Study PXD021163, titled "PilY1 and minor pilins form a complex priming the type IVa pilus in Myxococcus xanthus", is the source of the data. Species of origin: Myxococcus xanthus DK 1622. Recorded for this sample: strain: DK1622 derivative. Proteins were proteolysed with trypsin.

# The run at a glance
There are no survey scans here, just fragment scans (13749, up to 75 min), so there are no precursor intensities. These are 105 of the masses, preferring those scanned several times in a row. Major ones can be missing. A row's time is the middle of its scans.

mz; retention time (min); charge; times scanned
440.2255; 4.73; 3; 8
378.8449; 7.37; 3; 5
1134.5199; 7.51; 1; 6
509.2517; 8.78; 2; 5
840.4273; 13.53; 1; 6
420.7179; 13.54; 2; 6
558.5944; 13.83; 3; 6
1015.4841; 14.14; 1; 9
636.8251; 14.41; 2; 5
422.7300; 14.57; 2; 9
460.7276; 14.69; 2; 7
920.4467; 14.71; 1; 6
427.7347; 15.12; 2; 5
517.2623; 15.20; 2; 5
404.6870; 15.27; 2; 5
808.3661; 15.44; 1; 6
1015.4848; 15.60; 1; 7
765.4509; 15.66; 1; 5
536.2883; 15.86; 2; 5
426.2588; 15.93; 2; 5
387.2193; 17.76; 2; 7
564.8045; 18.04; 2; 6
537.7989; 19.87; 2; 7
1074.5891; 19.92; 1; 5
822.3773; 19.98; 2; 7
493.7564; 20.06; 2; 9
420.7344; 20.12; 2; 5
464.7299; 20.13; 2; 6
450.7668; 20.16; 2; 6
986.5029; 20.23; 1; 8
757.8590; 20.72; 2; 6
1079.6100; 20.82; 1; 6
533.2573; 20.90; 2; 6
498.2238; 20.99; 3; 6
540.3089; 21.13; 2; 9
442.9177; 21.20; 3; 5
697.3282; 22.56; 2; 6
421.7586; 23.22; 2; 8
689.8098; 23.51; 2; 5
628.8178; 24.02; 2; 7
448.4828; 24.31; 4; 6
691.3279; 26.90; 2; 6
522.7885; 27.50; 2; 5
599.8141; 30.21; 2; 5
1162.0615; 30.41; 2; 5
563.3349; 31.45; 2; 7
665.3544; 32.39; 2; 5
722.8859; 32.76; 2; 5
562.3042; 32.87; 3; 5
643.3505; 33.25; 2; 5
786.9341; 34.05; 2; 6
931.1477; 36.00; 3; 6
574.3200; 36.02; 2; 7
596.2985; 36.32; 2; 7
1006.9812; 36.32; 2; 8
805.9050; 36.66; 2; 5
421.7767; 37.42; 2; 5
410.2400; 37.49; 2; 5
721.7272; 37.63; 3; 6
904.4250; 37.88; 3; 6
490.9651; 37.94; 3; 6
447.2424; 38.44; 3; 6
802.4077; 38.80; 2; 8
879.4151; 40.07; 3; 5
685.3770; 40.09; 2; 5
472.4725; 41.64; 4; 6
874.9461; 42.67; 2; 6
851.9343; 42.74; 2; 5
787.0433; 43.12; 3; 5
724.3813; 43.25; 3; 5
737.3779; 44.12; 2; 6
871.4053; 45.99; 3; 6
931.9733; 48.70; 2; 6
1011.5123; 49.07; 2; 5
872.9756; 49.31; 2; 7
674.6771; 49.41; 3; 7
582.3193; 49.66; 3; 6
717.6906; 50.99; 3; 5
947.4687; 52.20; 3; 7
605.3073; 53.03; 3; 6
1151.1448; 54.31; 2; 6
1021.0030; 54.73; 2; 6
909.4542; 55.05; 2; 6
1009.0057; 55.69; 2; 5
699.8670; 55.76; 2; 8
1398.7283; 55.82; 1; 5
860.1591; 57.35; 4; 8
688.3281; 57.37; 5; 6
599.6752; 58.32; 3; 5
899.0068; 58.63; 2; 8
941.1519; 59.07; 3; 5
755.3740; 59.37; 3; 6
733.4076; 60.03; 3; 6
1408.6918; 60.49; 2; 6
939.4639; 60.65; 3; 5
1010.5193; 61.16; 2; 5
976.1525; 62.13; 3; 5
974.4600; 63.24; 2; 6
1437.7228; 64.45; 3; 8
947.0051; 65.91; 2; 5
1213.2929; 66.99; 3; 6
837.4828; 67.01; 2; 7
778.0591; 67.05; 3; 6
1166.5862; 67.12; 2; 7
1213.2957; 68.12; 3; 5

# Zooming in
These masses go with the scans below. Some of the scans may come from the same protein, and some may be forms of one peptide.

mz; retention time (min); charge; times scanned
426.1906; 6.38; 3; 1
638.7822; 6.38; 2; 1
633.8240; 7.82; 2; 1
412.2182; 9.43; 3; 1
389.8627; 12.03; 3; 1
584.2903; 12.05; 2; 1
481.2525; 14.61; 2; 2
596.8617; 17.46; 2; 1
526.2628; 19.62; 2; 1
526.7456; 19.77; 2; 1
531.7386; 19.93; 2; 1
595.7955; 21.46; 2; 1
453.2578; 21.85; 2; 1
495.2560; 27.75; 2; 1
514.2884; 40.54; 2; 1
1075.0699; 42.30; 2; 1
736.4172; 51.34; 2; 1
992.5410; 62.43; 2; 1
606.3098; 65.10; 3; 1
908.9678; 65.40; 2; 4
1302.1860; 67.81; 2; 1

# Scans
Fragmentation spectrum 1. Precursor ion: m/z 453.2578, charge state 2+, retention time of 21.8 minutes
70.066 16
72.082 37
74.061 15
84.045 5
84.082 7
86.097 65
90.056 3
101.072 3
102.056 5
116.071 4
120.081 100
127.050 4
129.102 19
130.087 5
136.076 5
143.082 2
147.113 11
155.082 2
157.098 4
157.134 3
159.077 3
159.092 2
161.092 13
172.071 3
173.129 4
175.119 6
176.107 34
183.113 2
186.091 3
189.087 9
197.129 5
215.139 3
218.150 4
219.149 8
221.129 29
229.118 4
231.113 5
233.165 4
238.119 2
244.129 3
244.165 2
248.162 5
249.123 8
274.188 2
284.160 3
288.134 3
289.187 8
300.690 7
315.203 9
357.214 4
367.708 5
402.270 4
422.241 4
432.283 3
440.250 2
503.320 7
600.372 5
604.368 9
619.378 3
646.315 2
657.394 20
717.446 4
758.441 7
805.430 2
Interpreted peaks: 147.113 -> y1, 218.150 -> y2, 289.187 -> y3, 402.270 -> y4, 503.320 -> y5, 600.372 -> y6, 300.690 -> y6(2+), 657.394 -> y7, 758.441 -> y8, 249.123 -> b2, 129.102 -> y1-18, 130.087 -> y1-17, 231.113 -> b2-18, 288.134 -> b3-18, 221.129 -> a2, 143.082 -> int AA, 155.082 -> int GP, 159.077 -> int TG, 197.129 -> int TL-18, 215.139 -> int TL, 357.214 -> int TLAA, 70.066 -> P immonium, 74.061 -> T immonium, 84.082 -> K-17 immonium, 86.097 -> L/I immonium, 120.081 -> F immonium
Ranked matches:
1) FTGPTLAAK (99%)

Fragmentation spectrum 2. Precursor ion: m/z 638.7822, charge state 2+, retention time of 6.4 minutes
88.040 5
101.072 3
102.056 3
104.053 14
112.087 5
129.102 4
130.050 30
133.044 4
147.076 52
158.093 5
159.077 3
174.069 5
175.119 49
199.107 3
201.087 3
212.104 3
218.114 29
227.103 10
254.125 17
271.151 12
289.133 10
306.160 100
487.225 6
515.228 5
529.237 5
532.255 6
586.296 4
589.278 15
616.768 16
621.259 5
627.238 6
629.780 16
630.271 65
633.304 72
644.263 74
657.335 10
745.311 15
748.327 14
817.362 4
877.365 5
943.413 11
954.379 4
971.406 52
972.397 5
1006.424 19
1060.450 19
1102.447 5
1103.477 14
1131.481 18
Interpreted peaks: 175.119 -> y1, 306.160 -> y2, 532.255 -> y4, 633.304 -> y5, 748.327 -> y6, 877.365 -> y7, 1006.424 -> y8, 271.151 -> b2, 529.237 -> b4, 644.263 -> b5, 745.311 -> b6, 971.406 -> b8, 1102.447 -> b9, 158.093 -> y1-17, 289.133 -> y2-17, 515.228 -> y4-17, 254.125 -> b2-17, 627.238 -> b5-17, 954.379 -> b8-17, 943.413 -> a8, 629.780 -> precursor-18(2+), 630.271 -> precursor-17(2+), 199.107 -> int TP, 227.103 -> int PE, 88.040 -> D immonium, 102.056 -> E immonium, 104.053 -> M immonium, 112.087 -> R-17 immonium
Ranked matches:
1) NREEDTPEMR (99%)

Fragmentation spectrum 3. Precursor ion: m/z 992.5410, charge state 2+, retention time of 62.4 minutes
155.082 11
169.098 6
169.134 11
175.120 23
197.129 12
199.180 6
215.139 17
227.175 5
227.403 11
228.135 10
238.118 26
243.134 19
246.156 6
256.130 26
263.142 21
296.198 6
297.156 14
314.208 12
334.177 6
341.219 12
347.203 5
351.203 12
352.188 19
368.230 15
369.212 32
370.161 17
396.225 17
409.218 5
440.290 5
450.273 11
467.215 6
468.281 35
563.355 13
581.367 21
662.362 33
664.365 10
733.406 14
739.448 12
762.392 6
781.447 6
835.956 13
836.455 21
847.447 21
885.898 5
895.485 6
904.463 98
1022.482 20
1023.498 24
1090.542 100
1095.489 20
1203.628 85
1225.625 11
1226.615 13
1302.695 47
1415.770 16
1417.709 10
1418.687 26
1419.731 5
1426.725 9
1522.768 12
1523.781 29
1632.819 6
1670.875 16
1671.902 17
Interpreted peaks: 175.120 -> y1, 246.156 -> y2, 347.203 -> y3, 662.362 -> y6, 733.406 -> y7, 847.447 -> y8, 904.463 -> y9, 1090.542 -> y10, 1203.628 -> y11, 1302.695 -> y12, 1415.770 -> y13, 835.956 -> y16(2+), 243.134 -> b2, 781.447 -> b8, 664.365 -> b7-18, 215.139 -> a2, 155.082 -> int PG, 169.098 -> int AP, 238.118 -> int PGT-18, 256.130 -> int PGT, 296.198 -> int TLV-18, 314.208 -> int TLV, 369.212 -> int PGTL, 468.281 -> int PGTLV, 581.367 -> int PGTLVL, 836.455 -> y16(2+) M+1
Ranked matches:
1) ELAPGTLVLWGNAPAFTAR (99%)

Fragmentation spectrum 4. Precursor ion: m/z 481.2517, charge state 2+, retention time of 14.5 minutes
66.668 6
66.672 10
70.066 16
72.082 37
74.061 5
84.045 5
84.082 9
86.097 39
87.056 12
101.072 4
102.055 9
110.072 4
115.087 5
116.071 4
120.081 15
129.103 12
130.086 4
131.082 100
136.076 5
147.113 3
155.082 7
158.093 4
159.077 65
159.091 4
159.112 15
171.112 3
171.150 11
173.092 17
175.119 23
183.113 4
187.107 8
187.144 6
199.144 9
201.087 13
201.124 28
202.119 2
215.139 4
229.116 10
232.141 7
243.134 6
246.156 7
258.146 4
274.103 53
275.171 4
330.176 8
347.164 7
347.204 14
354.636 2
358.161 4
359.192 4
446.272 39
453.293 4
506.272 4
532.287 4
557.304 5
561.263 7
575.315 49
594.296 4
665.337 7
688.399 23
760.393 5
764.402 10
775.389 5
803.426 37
Interpreted peaks: 175.119 -> y1, 246.156 -> y2, 347.204 -> y3, 446.272 -> y4, 575.315 -> y5, 688.399 -> y6, 803.426 -> y7, 159.077 -> b2, 274.103 -> b3, 158.093 -> y1-17, 330.176 -> y3-17, 557.304 -> y5-18, 131.082 -> a2, 155.082 -> int TA-18, 173.092 -> int TA, 183.113 -> int VT-18, 201.124 -> int VT, 215.139 -> int LE-28, 229.116 -> int DL, 243.134 -> int LE, 358.161 -> int DLE, 72.082 -> V immonium, 74.061 -> T immonium, 84.045 -> E-18 immonium, 86.097 -> L/I immonium, 102.055 -> E immonium
Ranked matches:
1) SADLEVTAR (99%)

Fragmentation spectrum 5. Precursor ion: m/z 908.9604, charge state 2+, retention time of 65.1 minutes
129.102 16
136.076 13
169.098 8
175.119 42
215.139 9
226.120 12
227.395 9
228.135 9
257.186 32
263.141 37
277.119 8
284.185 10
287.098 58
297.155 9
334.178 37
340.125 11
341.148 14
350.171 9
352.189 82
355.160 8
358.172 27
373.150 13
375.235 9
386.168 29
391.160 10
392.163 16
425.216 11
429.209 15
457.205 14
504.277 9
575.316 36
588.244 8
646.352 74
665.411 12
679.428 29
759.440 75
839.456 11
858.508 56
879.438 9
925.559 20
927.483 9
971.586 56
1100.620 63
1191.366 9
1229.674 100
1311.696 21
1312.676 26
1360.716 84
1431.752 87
Interpreted peaks: 175.119 -> y1, 375.235 -> y3, 504.277 -> y4, 575.316 -> y5, 646.352 -> y6, 759.440 -> y7, 858.508 -> y8, 971.586 -> y9, 1229.674 -> y11, 1360.716 -> y12, 1431.752 -> y13, 287.098 -> b4, 386.168 -> b5, 457.205 -> b6, 588.244 -> b7, 358.172 -> a5, 429.209 -> a6
Ranked matches:
1) GGGDVAMEELVLAAETVR (99%)

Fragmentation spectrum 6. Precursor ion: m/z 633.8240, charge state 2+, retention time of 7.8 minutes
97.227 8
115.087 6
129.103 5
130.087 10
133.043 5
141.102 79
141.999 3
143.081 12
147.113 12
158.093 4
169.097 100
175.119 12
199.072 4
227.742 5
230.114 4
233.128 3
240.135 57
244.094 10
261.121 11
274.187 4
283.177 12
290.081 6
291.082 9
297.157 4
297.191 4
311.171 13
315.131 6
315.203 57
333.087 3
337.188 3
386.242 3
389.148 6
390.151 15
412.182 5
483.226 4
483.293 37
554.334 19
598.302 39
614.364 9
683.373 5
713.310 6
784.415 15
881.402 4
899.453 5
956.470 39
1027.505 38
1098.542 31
Interpreted peaks: 147.113 -> y1, 315.203 -> y3, 386.242 -> y4, 483.293 -> y5, 554.334 -> y6, 683.373 -> y7, 784.415 -> y8, 899.453 -> y9, 956.470 -> y10, 1027.505 -> y11, 1098.542 -> y12, 598.302 -> y13(2+), 169.097 -> b2, 240.135 -> b3, 311.171 -> b4, 713.310 -> b8, 881.402 -> b10, 129.103 -> y1-18, 130.087 -> y1-17, 297.191 -> y3-18, 141.102 -> a2, 283.177 -> a4, 115.087 -> int AA-28, 143.081 -> int AA, 244.094 -> int AGD, 297.157 -> int PAAG, 315.131 -> int AAGD, 337.188 -> int APAP, 412.182 -> int PAAGD
Ranked matches:
1) APAAGDTEAPAPAK (90%)

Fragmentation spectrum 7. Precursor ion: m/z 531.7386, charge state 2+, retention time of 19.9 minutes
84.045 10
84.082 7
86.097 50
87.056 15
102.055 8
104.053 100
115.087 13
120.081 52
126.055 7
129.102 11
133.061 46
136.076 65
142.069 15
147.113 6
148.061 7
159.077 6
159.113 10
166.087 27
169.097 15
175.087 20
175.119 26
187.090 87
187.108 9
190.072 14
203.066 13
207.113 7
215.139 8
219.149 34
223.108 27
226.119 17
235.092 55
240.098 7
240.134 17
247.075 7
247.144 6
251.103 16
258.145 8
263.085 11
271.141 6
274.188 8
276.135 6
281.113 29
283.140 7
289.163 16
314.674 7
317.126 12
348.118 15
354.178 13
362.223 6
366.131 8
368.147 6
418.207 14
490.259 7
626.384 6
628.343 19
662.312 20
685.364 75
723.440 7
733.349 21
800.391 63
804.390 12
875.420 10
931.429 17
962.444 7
Interpreted peaks: 175.119 -> y1, 289.163 -> y2, 418.207 -> y3, 628.343 -> y5, 314.674 -> y5(2+), 685.364 -> y6, 800.391 -> y7, 931.429 -> y8, 235.092 -> a2, 84.045 -> E-18 immonium, 86.097 -> L/I immonium, 87.056 -> N immonium, 102.055 -> E immonium, 104.053 -> M immonium
Ranked matches:
1) MMDGPLENR (99%)

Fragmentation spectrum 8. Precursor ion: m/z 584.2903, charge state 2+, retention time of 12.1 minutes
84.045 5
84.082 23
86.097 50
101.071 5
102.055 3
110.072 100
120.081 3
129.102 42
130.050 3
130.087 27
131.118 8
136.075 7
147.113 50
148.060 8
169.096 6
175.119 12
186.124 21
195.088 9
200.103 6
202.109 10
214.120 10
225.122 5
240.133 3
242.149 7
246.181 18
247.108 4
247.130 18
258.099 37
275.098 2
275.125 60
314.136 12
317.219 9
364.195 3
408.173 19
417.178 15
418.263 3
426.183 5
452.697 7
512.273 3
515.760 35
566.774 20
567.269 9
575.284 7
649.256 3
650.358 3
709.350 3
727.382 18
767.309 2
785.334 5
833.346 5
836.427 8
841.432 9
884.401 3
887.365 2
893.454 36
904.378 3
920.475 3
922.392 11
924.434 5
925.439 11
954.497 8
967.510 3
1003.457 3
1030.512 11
Interpreted peaks: 147.113 -> y1, 246.181 -> y2, 317.219 -> y3, 418.263 -> y4, 650.358 -> y6, 836.427 -> y7, 893.454 -> y8, 1030.512 -> y9, 515.760 -> y9(2+), 275.125 -> b2, 649.256 -> b5, 426.183 -> b7(2+), 922.392 -> b8, 129.102 -> y1-18, 130.087 -> y1-17, 314.136 -> b3-18, 833.346 -> b7-18, 417.178 -> b7-18(2+), 904.378 -> b8-18, 452.697 -> b8-18(2+), 1003.457 -> b9-18, 247.130 -> a2, 575.284 -> precursor-18(2+), 195.088 -> int HG, 84.082 -> K-17 immonium, 110.072 -> H immonium
Ranked matches:
1) HHGWMTTAVK (99%)

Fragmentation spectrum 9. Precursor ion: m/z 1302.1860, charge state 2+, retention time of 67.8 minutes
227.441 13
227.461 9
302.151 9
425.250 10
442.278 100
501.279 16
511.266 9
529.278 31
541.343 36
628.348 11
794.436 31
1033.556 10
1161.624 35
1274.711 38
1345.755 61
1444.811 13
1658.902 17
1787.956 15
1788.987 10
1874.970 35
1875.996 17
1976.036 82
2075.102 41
Interpreted peaks: 442.278 -> y4, 541.343 -> y5, 1033.556 -> y9, 1161.624 -> y10, 1274.711 -> y11, 1345.755 -> y12, 1444.811 -> y13, 1658.902 -> y15, 1787.956 -> y16, 1874.970 -> y17, 1976.036 -> y18, 2075.102 -> y19, 529.278 -> b6, 628.348 -> b7, 425.250 -> y4-17, 511.266 -> b6-18, 501.279 -> a6, 302.151 -> int GPF
Ranked matches:
1) GAGPFVVTSEDVVALQETYVVPGLR (99%)

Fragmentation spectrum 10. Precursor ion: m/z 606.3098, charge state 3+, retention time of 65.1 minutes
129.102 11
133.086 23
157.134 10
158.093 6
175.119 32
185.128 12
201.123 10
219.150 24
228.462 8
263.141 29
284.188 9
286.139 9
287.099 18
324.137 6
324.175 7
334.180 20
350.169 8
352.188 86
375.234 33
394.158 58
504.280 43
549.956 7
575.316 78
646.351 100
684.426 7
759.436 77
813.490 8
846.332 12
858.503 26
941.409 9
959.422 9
The same neutral mass as scan 5, at another charge and at about the same time. Recurring here: that scan's b4, y1, y3, y4, y5, y6, y7 and y8.
Interpreted peaks: 175.119 -> y1, 375.234 -> y3, 504.280 -> y4, 575.316 -> y5, 646.351 -> y6, 759.436 -> y7, 858.503 -> y8, 287.099 -> b4, 846.332 -> b9, 959.422 -> b10, 158.093 -> y1-17, 941.409 -> b10-18, 157.134 -> int LA-28, 185.128 -> int LA, 201.123 -> int TV, 286.139 -> int DVA
Ranked matches:
1) GGGDVAMEELVLAAETVR (99%)

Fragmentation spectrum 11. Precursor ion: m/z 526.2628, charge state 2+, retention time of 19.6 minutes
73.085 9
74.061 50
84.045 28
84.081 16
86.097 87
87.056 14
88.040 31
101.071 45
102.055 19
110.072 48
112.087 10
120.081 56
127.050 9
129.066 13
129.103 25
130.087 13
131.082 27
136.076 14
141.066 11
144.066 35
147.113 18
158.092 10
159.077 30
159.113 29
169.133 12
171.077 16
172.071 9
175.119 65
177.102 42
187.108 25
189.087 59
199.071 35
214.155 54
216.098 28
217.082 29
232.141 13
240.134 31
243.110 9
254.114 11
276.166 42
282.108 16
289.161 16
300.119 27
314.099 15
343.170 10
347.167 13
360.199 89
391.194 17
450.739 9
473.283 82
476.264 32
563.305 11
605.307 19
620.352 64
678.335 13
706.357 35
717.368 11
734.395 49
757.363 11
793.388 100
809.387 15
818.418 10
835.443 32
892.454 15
Interpreted peaks: 175.119 -> y1, 289.161 -> y2, 360.199 -> y3, 473.283 -> y4, 620.352 -> y5, 734.395 -> y6, 835.443 -> y7, 217.082 -> b2, 158.092 -> y1-17, 343.170 -> y3-17, 717.368 -> y6-17, 818.418 -> y7-17, 199.071 -> b2-18, 300.119 -> b3-18, 88.040 -> a1, 189.087 -> a2, 216.098 -> int TN, 74.061 -> T immonium, 86.097 -> L/I immonium, 87.056 -> N immonium, 112.087 -> R-17 immonium, 120.081 -> F immonium
Ranked matches:
1) DTTNFIANR (99%)

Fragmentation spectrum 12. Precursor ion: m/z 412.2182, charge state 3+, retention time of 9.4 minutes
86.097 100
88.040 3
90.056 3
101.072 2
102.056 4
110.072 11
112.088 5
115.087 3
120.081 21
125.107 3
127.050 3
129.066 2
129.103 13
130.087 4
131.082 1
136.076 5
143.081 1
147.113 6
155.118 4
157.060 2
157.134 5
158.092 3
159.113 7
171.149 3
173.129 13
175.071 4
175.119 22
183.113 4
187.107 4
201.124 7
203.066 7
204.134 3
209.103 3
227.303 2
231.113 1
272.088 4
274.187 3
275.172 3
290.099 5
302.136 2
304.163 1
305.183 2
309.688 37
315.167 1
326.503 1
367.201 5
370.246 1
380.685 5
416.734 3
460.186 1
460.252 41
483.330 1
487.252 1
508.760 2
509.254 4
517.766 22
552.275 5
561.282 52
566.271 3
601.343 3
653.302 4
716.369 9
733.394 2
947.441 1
Interpreted peaks: 175.119 -> y1, 309.688 -> y5(2+), 733.394 -> y6, 367.201 -> y6(2+), 416.734 -> y7(2+), 460.252 -> y8(2+), 517.766 -> y9(2+), 561.282 -> y10(2+), 201.124 -> b2, 158.092 -> y1-17, 601.343 -> y5-17, 716.369 -> y6-17, 508.760 -> y9-18(2+), 509.254 -> y9-17(2+), 552.275 -> y10-18(2+), 183.113 -> b2-18, 173.129 -> a2, 159.113 -> int SV-28, 175.071 -> int SD-28, 187.107 -> int SV, 203.066 -> int SD, 272.088 -> int SDS-18, 290.099 -> int SDS, 302.136 -> int DSV, 86.097 -> L/I immonium, 88.040 -> D immonium, 112.088 -> R-17 immonium
Ranked matches:
1) LSDSVDSTVRR (99%)

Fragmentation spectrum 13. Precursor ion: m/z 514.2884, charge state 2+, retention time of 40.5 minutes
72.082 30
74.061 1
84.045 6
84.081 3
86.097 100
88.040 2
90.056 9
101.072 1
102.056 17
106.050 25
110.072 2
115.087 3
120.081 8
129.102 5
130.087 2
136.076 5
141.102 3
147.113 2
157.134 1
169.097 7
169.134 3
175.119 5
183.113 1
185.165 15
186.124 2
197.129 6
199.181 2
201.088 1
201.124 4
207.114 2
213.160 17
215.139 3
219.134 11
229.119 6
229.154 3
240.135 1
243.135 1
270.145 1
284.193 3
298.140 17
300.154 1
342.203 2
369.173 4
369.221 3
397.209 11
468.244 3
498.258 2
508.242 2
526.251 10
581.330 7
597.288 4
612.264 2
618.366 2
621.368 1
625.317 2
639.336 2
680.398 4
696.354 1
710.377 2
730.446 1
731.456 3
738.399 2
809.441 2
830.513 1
Interpreted peaks: 106.050 -> y1, 219.134 -> y2, 213.160 -> b2, 581.330 -> b6, 680.398 -> b7, 809.441 -> b8, 88.040 -> y1-18, 201.124 -> y2-18, 185.165 -> a2, 141.102 -> int AP-28, 169.097 -> int AP, 201.088 -> int AE, 215.139 -> int EL-28, 229.119 -> int EV, 240.135 -> int APA, 243.135 -> int EL, 298.140 -> int PAE, 300.154 -> int AEV, 342.203 -> int VEL, 397.209 -> int PAEV, 526.251 -> int PAEVE, 639.336 -> int PAEVEL, 72.082 -> V immonium, 84.045 -> E-18 immonium, 86.097 -> L/I immonium, 102.056 -> E immonium
Ranked matches:
1) VLAPAEVELS (99%)

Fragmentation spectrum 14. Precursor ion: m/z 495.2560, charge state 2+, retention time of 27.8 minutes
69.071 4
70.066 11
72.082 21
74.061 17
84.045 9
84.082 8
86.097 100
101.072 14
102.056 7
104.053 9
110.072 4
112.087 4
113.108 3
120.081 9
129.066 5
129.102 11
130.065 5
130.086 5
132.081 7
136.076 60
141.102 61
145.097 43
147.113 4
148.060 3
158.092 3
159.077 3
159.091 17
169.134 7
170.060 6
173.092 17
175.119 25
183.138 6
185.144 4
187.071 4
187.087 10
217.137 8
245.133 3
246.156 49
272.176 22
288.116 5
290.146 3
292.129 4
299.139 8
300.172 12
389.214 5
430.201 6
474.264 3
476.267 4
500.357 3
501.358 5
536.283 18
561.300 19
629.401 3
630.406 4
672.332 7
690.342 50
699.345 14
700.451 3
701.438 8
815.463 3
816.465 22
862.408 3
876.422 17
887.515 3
Interpreted peaks: 175.119 -> y1, 246.156 -> y2, 474.264 -> y4, 561.300 -> y5, 690.342 -> y6, 876.422 -> y7, 300.172 -> b2, 158.092 -> y1-17, 672.332 -> y6-18, 430.201 -> y7-17(2+), 272.176 -> a2, 84.045 -> E-18 immonium, 86.097 -> L/I immonium, 102.056 -> E immonium, 112.087 -> R-17 immonium, 159.091 -> W immonium
Ranked matches:
1) IWESLDAR (99%)

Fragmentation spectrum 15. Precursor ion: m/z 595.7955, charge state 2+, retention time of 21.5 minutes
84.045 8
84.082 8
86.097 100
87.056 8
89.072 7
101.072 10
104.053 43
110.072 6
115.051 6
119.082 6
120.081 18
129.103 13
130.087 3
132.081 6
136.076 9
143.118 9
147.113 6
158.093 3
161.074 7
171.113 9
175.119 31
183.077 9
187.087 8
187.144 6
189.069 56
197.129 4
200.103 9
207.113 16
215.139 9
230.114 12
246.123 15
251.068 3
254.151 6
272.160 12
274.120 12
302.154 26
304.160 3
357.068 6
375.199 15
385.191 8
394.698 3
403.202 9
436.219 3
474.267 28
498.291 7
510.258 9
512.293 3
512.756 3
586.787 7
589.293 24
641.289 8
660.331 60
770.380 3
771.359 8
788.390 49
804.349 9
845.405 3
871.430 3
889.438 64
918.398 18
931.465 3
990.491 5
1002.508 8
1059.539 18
Interpreted peaks: 175.119 -> y1, 304.160 -> y2, 375.199 -> y3, 474.267 -> y4, 589.293 -> y5, 660.331 -> y6, 788.390 -> y7, 394.698 -> y7(2+), 889.438 -> y8, 1059.539 -> y10, 189.069 -> b2, 302.154 -> b3, 403.202 -> b4, 158.093 -> y1-17, 770.380 -> y7-18, 771.359 -> y7-17, 871.430 -> y8-18, 436.219 -> y8-18(2+), 385.191 -> b4-18, 161.074 -> a2, 586.787 -> precursor-18(2+), 143.118 -> int GL-28, 171.113 -> int GL, 187.144 -> int LT-28, 197.129 -> int LT-18, 200.103 -> int QA, 215.139 -> int LT, 230.114 -> int TQ, 254.151 -> int GLT-18, 272.160 -> int GLT, 84.045 -> E-18 immonium, 86.097 -> L/I immonium, 101.072 -> Q immonium, 104.053 -> M immonium
Ranked matches:
1) MGLTQADVAER (99%)

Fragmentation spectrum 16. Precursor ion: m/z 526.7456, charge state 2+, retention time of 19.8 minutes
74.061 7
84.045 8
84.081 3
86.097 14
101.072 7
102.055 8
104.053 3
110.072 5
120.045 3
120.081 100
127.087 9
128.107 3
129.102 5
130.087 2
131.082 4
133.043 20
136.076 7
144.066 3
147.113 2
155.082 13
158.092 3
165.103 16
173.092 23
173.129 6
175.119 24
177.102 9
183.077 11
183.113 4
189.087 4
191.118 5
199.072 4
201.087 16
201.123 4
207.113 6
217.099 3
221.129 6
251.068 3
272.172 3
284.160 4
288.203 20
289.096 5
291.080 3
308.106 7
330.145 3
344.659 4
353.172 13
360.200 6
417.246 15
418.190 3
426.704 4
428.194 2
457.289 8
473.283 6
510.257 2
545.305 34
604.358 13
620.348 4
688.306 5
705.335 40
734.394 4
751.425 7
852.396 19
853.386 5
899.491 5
Interpreted peaks: 175.119 -> y1, 288.203 -> y2, 417.246 -> y3, 545.305 -> y4, 705.335 -> y5, 353.172 -> y5(2+), 852.396 -> y6, 426.704 -> y6(2+), 201.087 -> b2, 158.092 -> y1-17, 688.306 -> y5-17, 344.659 -> y5-17(2+), 418.190 -> y6-17(2+), 183.077 -> b2-18, 330.145 -> b3-18, 102.055 -> a1, 173.092 -> a2, 289.096 -> int C[Carbamidomethyl]Q, 308.106 -> int FC[Carbamidomethyl], 84.045 -> E-18 immonium, 86.097 -> L/I immonium, 101.072 -> Q immonium, 120.081 -> F immonium, 133.043 -> C(cam) immonium
Ranked matches:
1) EAFC[Carbamidomethyl]QELR (99%)
Probable second peptide in the scan: DTTNFIANR (2+), giving 360.200 -> y3, 473.283 -> y4, 620.348 -> y5, 734.394 -> y6

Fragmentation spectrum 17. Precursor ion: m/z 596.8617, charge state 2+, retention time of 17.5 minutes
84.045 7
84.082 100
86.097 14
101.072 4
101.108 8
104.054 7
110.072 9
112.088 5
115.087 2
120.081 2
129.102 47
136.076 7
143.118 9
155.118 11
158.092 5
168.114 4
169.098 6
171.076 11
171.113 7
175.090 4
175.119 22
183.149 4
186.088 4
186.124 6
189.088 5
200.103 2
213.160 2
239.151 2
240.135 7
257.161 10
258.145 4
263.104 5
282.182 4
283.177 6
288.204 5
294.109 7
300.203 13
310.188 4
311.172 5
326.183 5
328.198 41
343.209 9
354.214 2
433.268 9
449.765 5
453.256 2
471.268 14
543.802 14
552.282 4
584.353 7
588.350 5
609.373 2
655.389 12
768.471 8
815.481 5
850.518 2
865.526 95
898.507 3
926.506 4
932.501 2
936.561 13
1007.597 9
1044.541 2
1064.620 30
Interpreted peaks: 175.119 -> y1, 343.209 -> y3, 471.268 -> y4, 584.353 -> y5, 655.389 -> y6, 768.471 -> y7, 865.526 -> y8, 433.268 -> y8(2+), 936.561 -> y9, 1007.597 -> y10, 1064.620 -> y11, 186.124 -> b2, 257.161 -> b3, 328.198 -> b4, 609.373 -> b7, 850.518 -> b9, 158.092 -> y1-17, 326.183 -> y3-17, 453.256 -> y4-18, 168.114 -> b2-18, 169.098 -> b2-17, 239.151 -> b3-18, 240.135 -> b3-17, 310.188 -> b4-18, 311.172 -> b4-17, 101.108 -> a1, 300.203 -> a4, 588.350 -> precursor-17(2+), 200.103 -> int GAA, 282.182 -> int APL, 84.045 -> Q-17 immonium, 84.082 -> K-17 immonium, 86.097 -> L/I immonium, 101.072 -> Q immonium, 112.088 -> R-17 immonium
Ranked matches:
1) KGAAPLAIQPAR (99%)

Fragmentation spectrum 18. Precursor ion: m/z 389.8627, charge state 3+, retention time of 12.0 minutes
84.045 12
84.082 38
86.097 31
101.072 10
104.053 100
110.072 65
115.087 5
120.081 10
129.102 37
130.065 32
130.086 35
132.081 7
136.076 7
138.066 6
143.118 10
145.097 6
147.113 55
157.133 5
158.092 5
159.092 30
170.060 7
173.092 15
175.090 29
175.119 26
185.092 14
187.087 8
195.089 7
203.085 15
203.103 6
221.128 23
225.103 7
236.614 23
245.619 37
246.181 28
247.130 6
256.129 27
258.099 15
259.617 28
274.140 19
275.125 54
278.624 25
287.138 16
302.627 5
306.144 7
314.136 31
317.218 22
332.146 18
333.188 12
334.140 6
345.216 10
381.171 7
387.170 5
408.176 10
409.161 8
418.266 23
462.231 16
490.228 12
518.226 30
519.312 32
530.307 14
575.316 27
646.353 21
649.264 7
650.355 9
The same neutral mass as scan 8, in a different charge state and at about the same time. Shared peaks include that scan's b2, b5, y1, y2, y3, y4 and y6.
Interpreted peaks: 147.113 -> y1, 246.181 -> y2, 317.218 -> y3, 418.266 -> y4, 519.312 -> y5, 650.355 -> y6, 275.125 -> b2, 138.066 -> b2(2+), 332.146 -> b3, 518.226 -> b4, 259.617 -> b4(2+), 649.264 -> b5, 129.102 -> y1-18, 130.086 -> y1-17, 314.136 -> b3-18, 247.130 -> a2, 490.228 -> a4, 145.097 -> int TA-28, 173.092 -> int TA, 185.092 -> int TT-18, 195.089 -> int HG, 203.103 -> int TT, 256.129 -> int TTA-18, 274.140 -> int TTA, 84.082 -> K-17 immonium, 104.053 -> M immonium, 110.072 -> H immonium, 159.092 -> W immonium
Ranked matches:
1) HHGWMTTAVK (99%)

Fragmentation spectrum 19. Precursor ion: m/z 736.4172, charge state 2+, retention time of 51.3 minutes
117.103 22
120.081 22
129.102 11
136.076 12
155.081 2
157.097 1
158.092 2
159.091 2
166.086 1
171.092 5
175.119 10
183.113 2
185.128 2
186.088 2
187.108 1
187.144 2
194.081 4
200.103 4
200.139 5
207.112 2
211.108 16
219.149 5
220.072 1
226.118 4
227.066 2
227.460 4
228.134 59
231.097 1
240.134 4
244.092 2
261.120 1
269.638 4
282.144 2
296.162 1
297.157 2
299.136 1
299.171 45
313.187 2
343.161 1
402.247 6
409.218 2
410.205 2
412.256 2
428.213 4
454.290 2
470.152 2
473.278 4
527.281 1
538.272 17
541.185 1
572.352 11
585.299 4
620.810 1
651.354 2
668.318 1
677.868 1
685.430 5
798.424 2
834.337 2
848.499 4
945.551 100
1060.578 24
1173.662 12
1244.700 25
Interpreted peaks: 175.119 -> y1, 402.247 -> y4, 572.352 -> y6, 685.430 -> y7, 848.499 -> y8, 945.551 -> y9, 473.278 -> y9(2+), 1060.578 -> y10, 1173.662 -> y11, 1244.700 -> y12, 228.134 -> b2, 299.171 -> b3, 412.256 -> b4, 527.281 -> b5, 158.092 -> y1-17, 211.108 -> b2-17, 282.144 -> b3-17, 200.139 -> a2, 185.128 -> int AL, 200.103 -> int QA, 313.187 -> int QAL, 428.213 -> int QALD, 136.076 -> Y immonium
Ranked matches:
1) VQALDPYLGLGGLR (99%)

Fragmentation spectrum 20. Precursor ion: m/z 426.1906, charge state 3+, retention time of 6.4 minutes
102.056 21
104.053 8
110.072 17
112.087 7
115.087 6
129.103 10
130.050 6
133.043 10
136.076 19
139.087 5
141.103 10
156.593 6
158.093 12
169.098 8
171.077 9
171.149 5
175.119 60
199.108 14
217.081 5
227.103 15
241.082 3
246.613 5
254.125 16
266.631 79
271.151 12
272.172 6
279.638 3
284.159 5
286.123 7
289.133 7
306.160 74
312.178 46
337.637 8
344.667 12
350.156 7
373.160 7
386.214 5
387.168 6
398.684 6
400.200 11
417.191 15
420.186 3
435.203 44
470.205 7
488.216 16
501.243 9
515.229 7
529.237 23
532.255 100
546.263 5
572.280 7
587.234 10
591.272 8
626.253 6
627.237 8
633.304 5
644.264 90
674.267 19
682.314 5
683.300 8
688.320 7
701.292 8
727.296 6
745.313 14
The same neutral mass as scan 2, in a different charge state and at about the same time. Recurring here: that scan's b2, b4, b5, b6, y1, y2, y4 and y5.
Interpreted peaks: 175.119 -> y1, 306.160 -> y2, 435.203 -> y3, 532.255 -> y4, 266.631 -> y4(2+), 633.304 -> y5, 271.151 -> b2, 529.237 -> b4, 644.264 -> b5, 745.313 -> b6, 373.160 -> b6(2+), 158.093 -> y1-17, 289.133 -> y2-17, 417.191 -> y3-18, 515.229 -> y4-17, 254.125 -> b2-17, 626.253 -> b5-18, 627.237 -> b5-17, 727.296 -> b6-18, 501.243 -> a4, 420.186 -> precursor-18(3+), 199.108 -> int TP, 217.081 -> int DT, 227.103 -> int PE, 102.056 -> E immonium, 104.053 -> M immonium, 112.087 -> R-17 immonium
Ranked matches:
1) NREEDTPEMR (99%)

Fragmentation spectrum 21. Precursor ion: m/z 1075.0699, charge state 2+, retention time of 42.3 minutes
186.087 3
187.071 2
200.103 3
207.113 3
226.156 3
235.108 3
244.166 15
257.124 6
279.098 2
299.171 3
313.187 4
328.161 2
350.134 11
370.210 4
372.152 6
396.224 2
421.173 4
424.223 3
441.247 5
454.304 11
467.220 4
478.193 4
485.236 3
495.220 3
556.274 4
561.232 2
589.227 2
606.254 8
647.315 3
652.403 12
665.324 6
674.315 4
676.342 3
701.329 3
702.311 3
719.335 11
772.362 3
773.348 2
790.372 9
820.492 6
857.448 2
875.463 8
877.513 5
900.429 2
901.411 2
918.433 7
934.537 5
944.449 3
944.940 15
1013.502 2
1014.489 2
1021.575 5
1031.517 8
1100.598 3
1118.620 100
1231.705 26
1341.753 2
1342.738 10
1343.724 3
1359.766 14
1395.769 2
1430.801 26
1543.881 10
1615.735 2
Interpreted peaks: 244.166 -> y2, 454.304 -> y4, 652.403 -> y6, 820.492 -> y8, 877.513 -> y9, 934.537 -> y10, 1021.575 -> y11, 1118.620 -> y12, 1231.705 -> y13, 1359.766 -> y14, 1430.801 -> y15, 1543.881 -> y16, 235.108 -> b2, 350.134 -> b3, 421.173 -> b4, 478.193 -> b5, 606.254 -> b6, 719.335 -> b7, 790.372 -> b8, 918.433 -> b9, 1031.517 -> b10, 226.156 -> y2-18, 1341.753 -> y14-18, 1342.738 -> y14-17, 589.227 -> b6-17, 701.329 -> b7-18, 702.311 -> b7-17, 772.362 -> b8-18, 773.348 -> b8-17, 900.429 -> b9-18, 901.411 -> b9-17, 1013.502 -> b10-18, 1014.489 -> b10-17, 207.113 -> a2, 186.087 -> int GQ, 187.071 -> int DA, 200.103 -> int AQ, 257.124 -> int AGQ, 279.098 -> int YD, 299.171 -> int GQL, 313.187 -> int QLA, 370.210 -> int AGQL, 372.152 -> int DAGQ, 441.247 -> int QLAQ
Ranked matches:
1) AYDAGQLAQLPSGGPAPTPLPK (99%)

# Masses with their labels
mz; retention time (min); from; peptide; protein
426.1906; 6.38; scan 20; NREEDTPEMR; DNA-binding protein (Q1CVK2)
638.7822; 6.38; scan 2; NREEDTPEMR; DNA-binding protein (Q1CVK2)
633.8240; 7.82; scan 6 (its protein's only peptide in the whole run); APAAGDTEAPAPAK; Glycine betaine/L-proline ABC transporter,periplasmic substrate-binding protein (Q1DA51) (rests on one peptide)
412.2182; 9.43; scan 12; LSDSVDSTVRR; Mce family protein (Q1D618)
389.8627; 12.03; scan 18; HHGWMTTAVK; DUF2760 domain-containing protein (Q1D1K2)
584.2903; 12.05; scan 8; HHGWMTTAVK; DUF2760 domain-containing protein (Q1D1K2)
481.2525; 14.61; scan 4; SADLEVTAR; Aldehyde dehydrogenase (Q1CWX3)
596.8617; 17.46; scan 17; KGAAPLAIQPAR; Aldehyde dehydrogenase (Q1CWX3)
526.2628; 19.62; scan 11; DTTNFIANR; 3-hydroxyacyl-CoA dehydrogenase (Q1D233)
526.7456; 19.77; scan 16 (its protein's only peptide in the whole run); EAFC[Carbamidomethyl]QELR; Na+/H+ ion antiporter (Q1D5N1) (rests on one peptide)
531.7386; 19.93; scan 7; MMDGPLENR; Uncharacterized protein (Q1DEJ9)
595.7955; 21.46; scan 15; MGLTQADVAER; DNA-binding protein (Q1CVK2)
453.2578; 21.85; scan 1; FTGPTLAAK; Phage tail protein (Q1D3V9)
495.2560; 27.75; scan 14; IWESLDAR; Uncharacterized protein (Q1DEJ9)
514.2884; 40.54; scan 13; VLAPAEVELS; DUF2760 domain-containing protein (Q1D1K2)
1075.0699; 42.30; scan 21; AYDAGQLAQLPSGGPAPTPLPK; DUF2760 domain-containing protein (Q1D1K2)
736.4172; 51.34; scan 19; VQALDPYLGLGGLR; Lipoprotein (Q1DE38)
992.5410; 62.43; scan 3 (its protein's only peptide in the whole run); ELAPGTLVLWGNAPAFTAR; Metallophosphoesterase (Q1DFM5) (rests on one peptide)
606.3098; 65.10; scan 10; GGGDVAMEELVLAAETVR; Phage tail protein (Q1D3V9)
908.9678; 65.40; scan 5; GGGDVAMEELVLAAETVR; Phage tail protein (Q1D3V9)
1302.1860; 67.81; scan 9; GAGPFVVTSEDVVALQETYVVPGLR; Lipoprotein (Q1DE38)

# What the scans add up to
- Scans 1, 5 and 10: 2 peptides of Phage tail protein (MXAN_4495, Q1D3V9). These scans cover residues 118-144 of its 151 residues.
- Scans 2, 15 and 20: 2 peptides of DNA-binding protein (MXAN_7467, Q1CVK2). These scans cover residues 20-30 and 88-97 of its 126 residues.
- Scans 4 and 17: 2 peptides of Aldehyde dehydrogenase (MXAN_6986, Q1CWX3). These scans cover residues 99-110 and 235-243 of its 468 residues.
- Scans 7 and 14: 2 peptides of Uncharacterized protein (MXAN_0656, Q1DEJ9). These scans cover residues 253-261 and 380-387 of its 477 residues.
- Scans 8, 13, 18 and 21: 3 peptides of DUF2760 domain-containing protein (MXAN_5321, Q1D1K2). These scans cover residues 40-61, 178-187 and 199-208 of its 208 residues.
- Scans 9 and 19: 2 peptides of Lipoprotein (MXAN_0822, Q1DE38). These scans cover residues 134-147 and 205-229 of its 306 residues.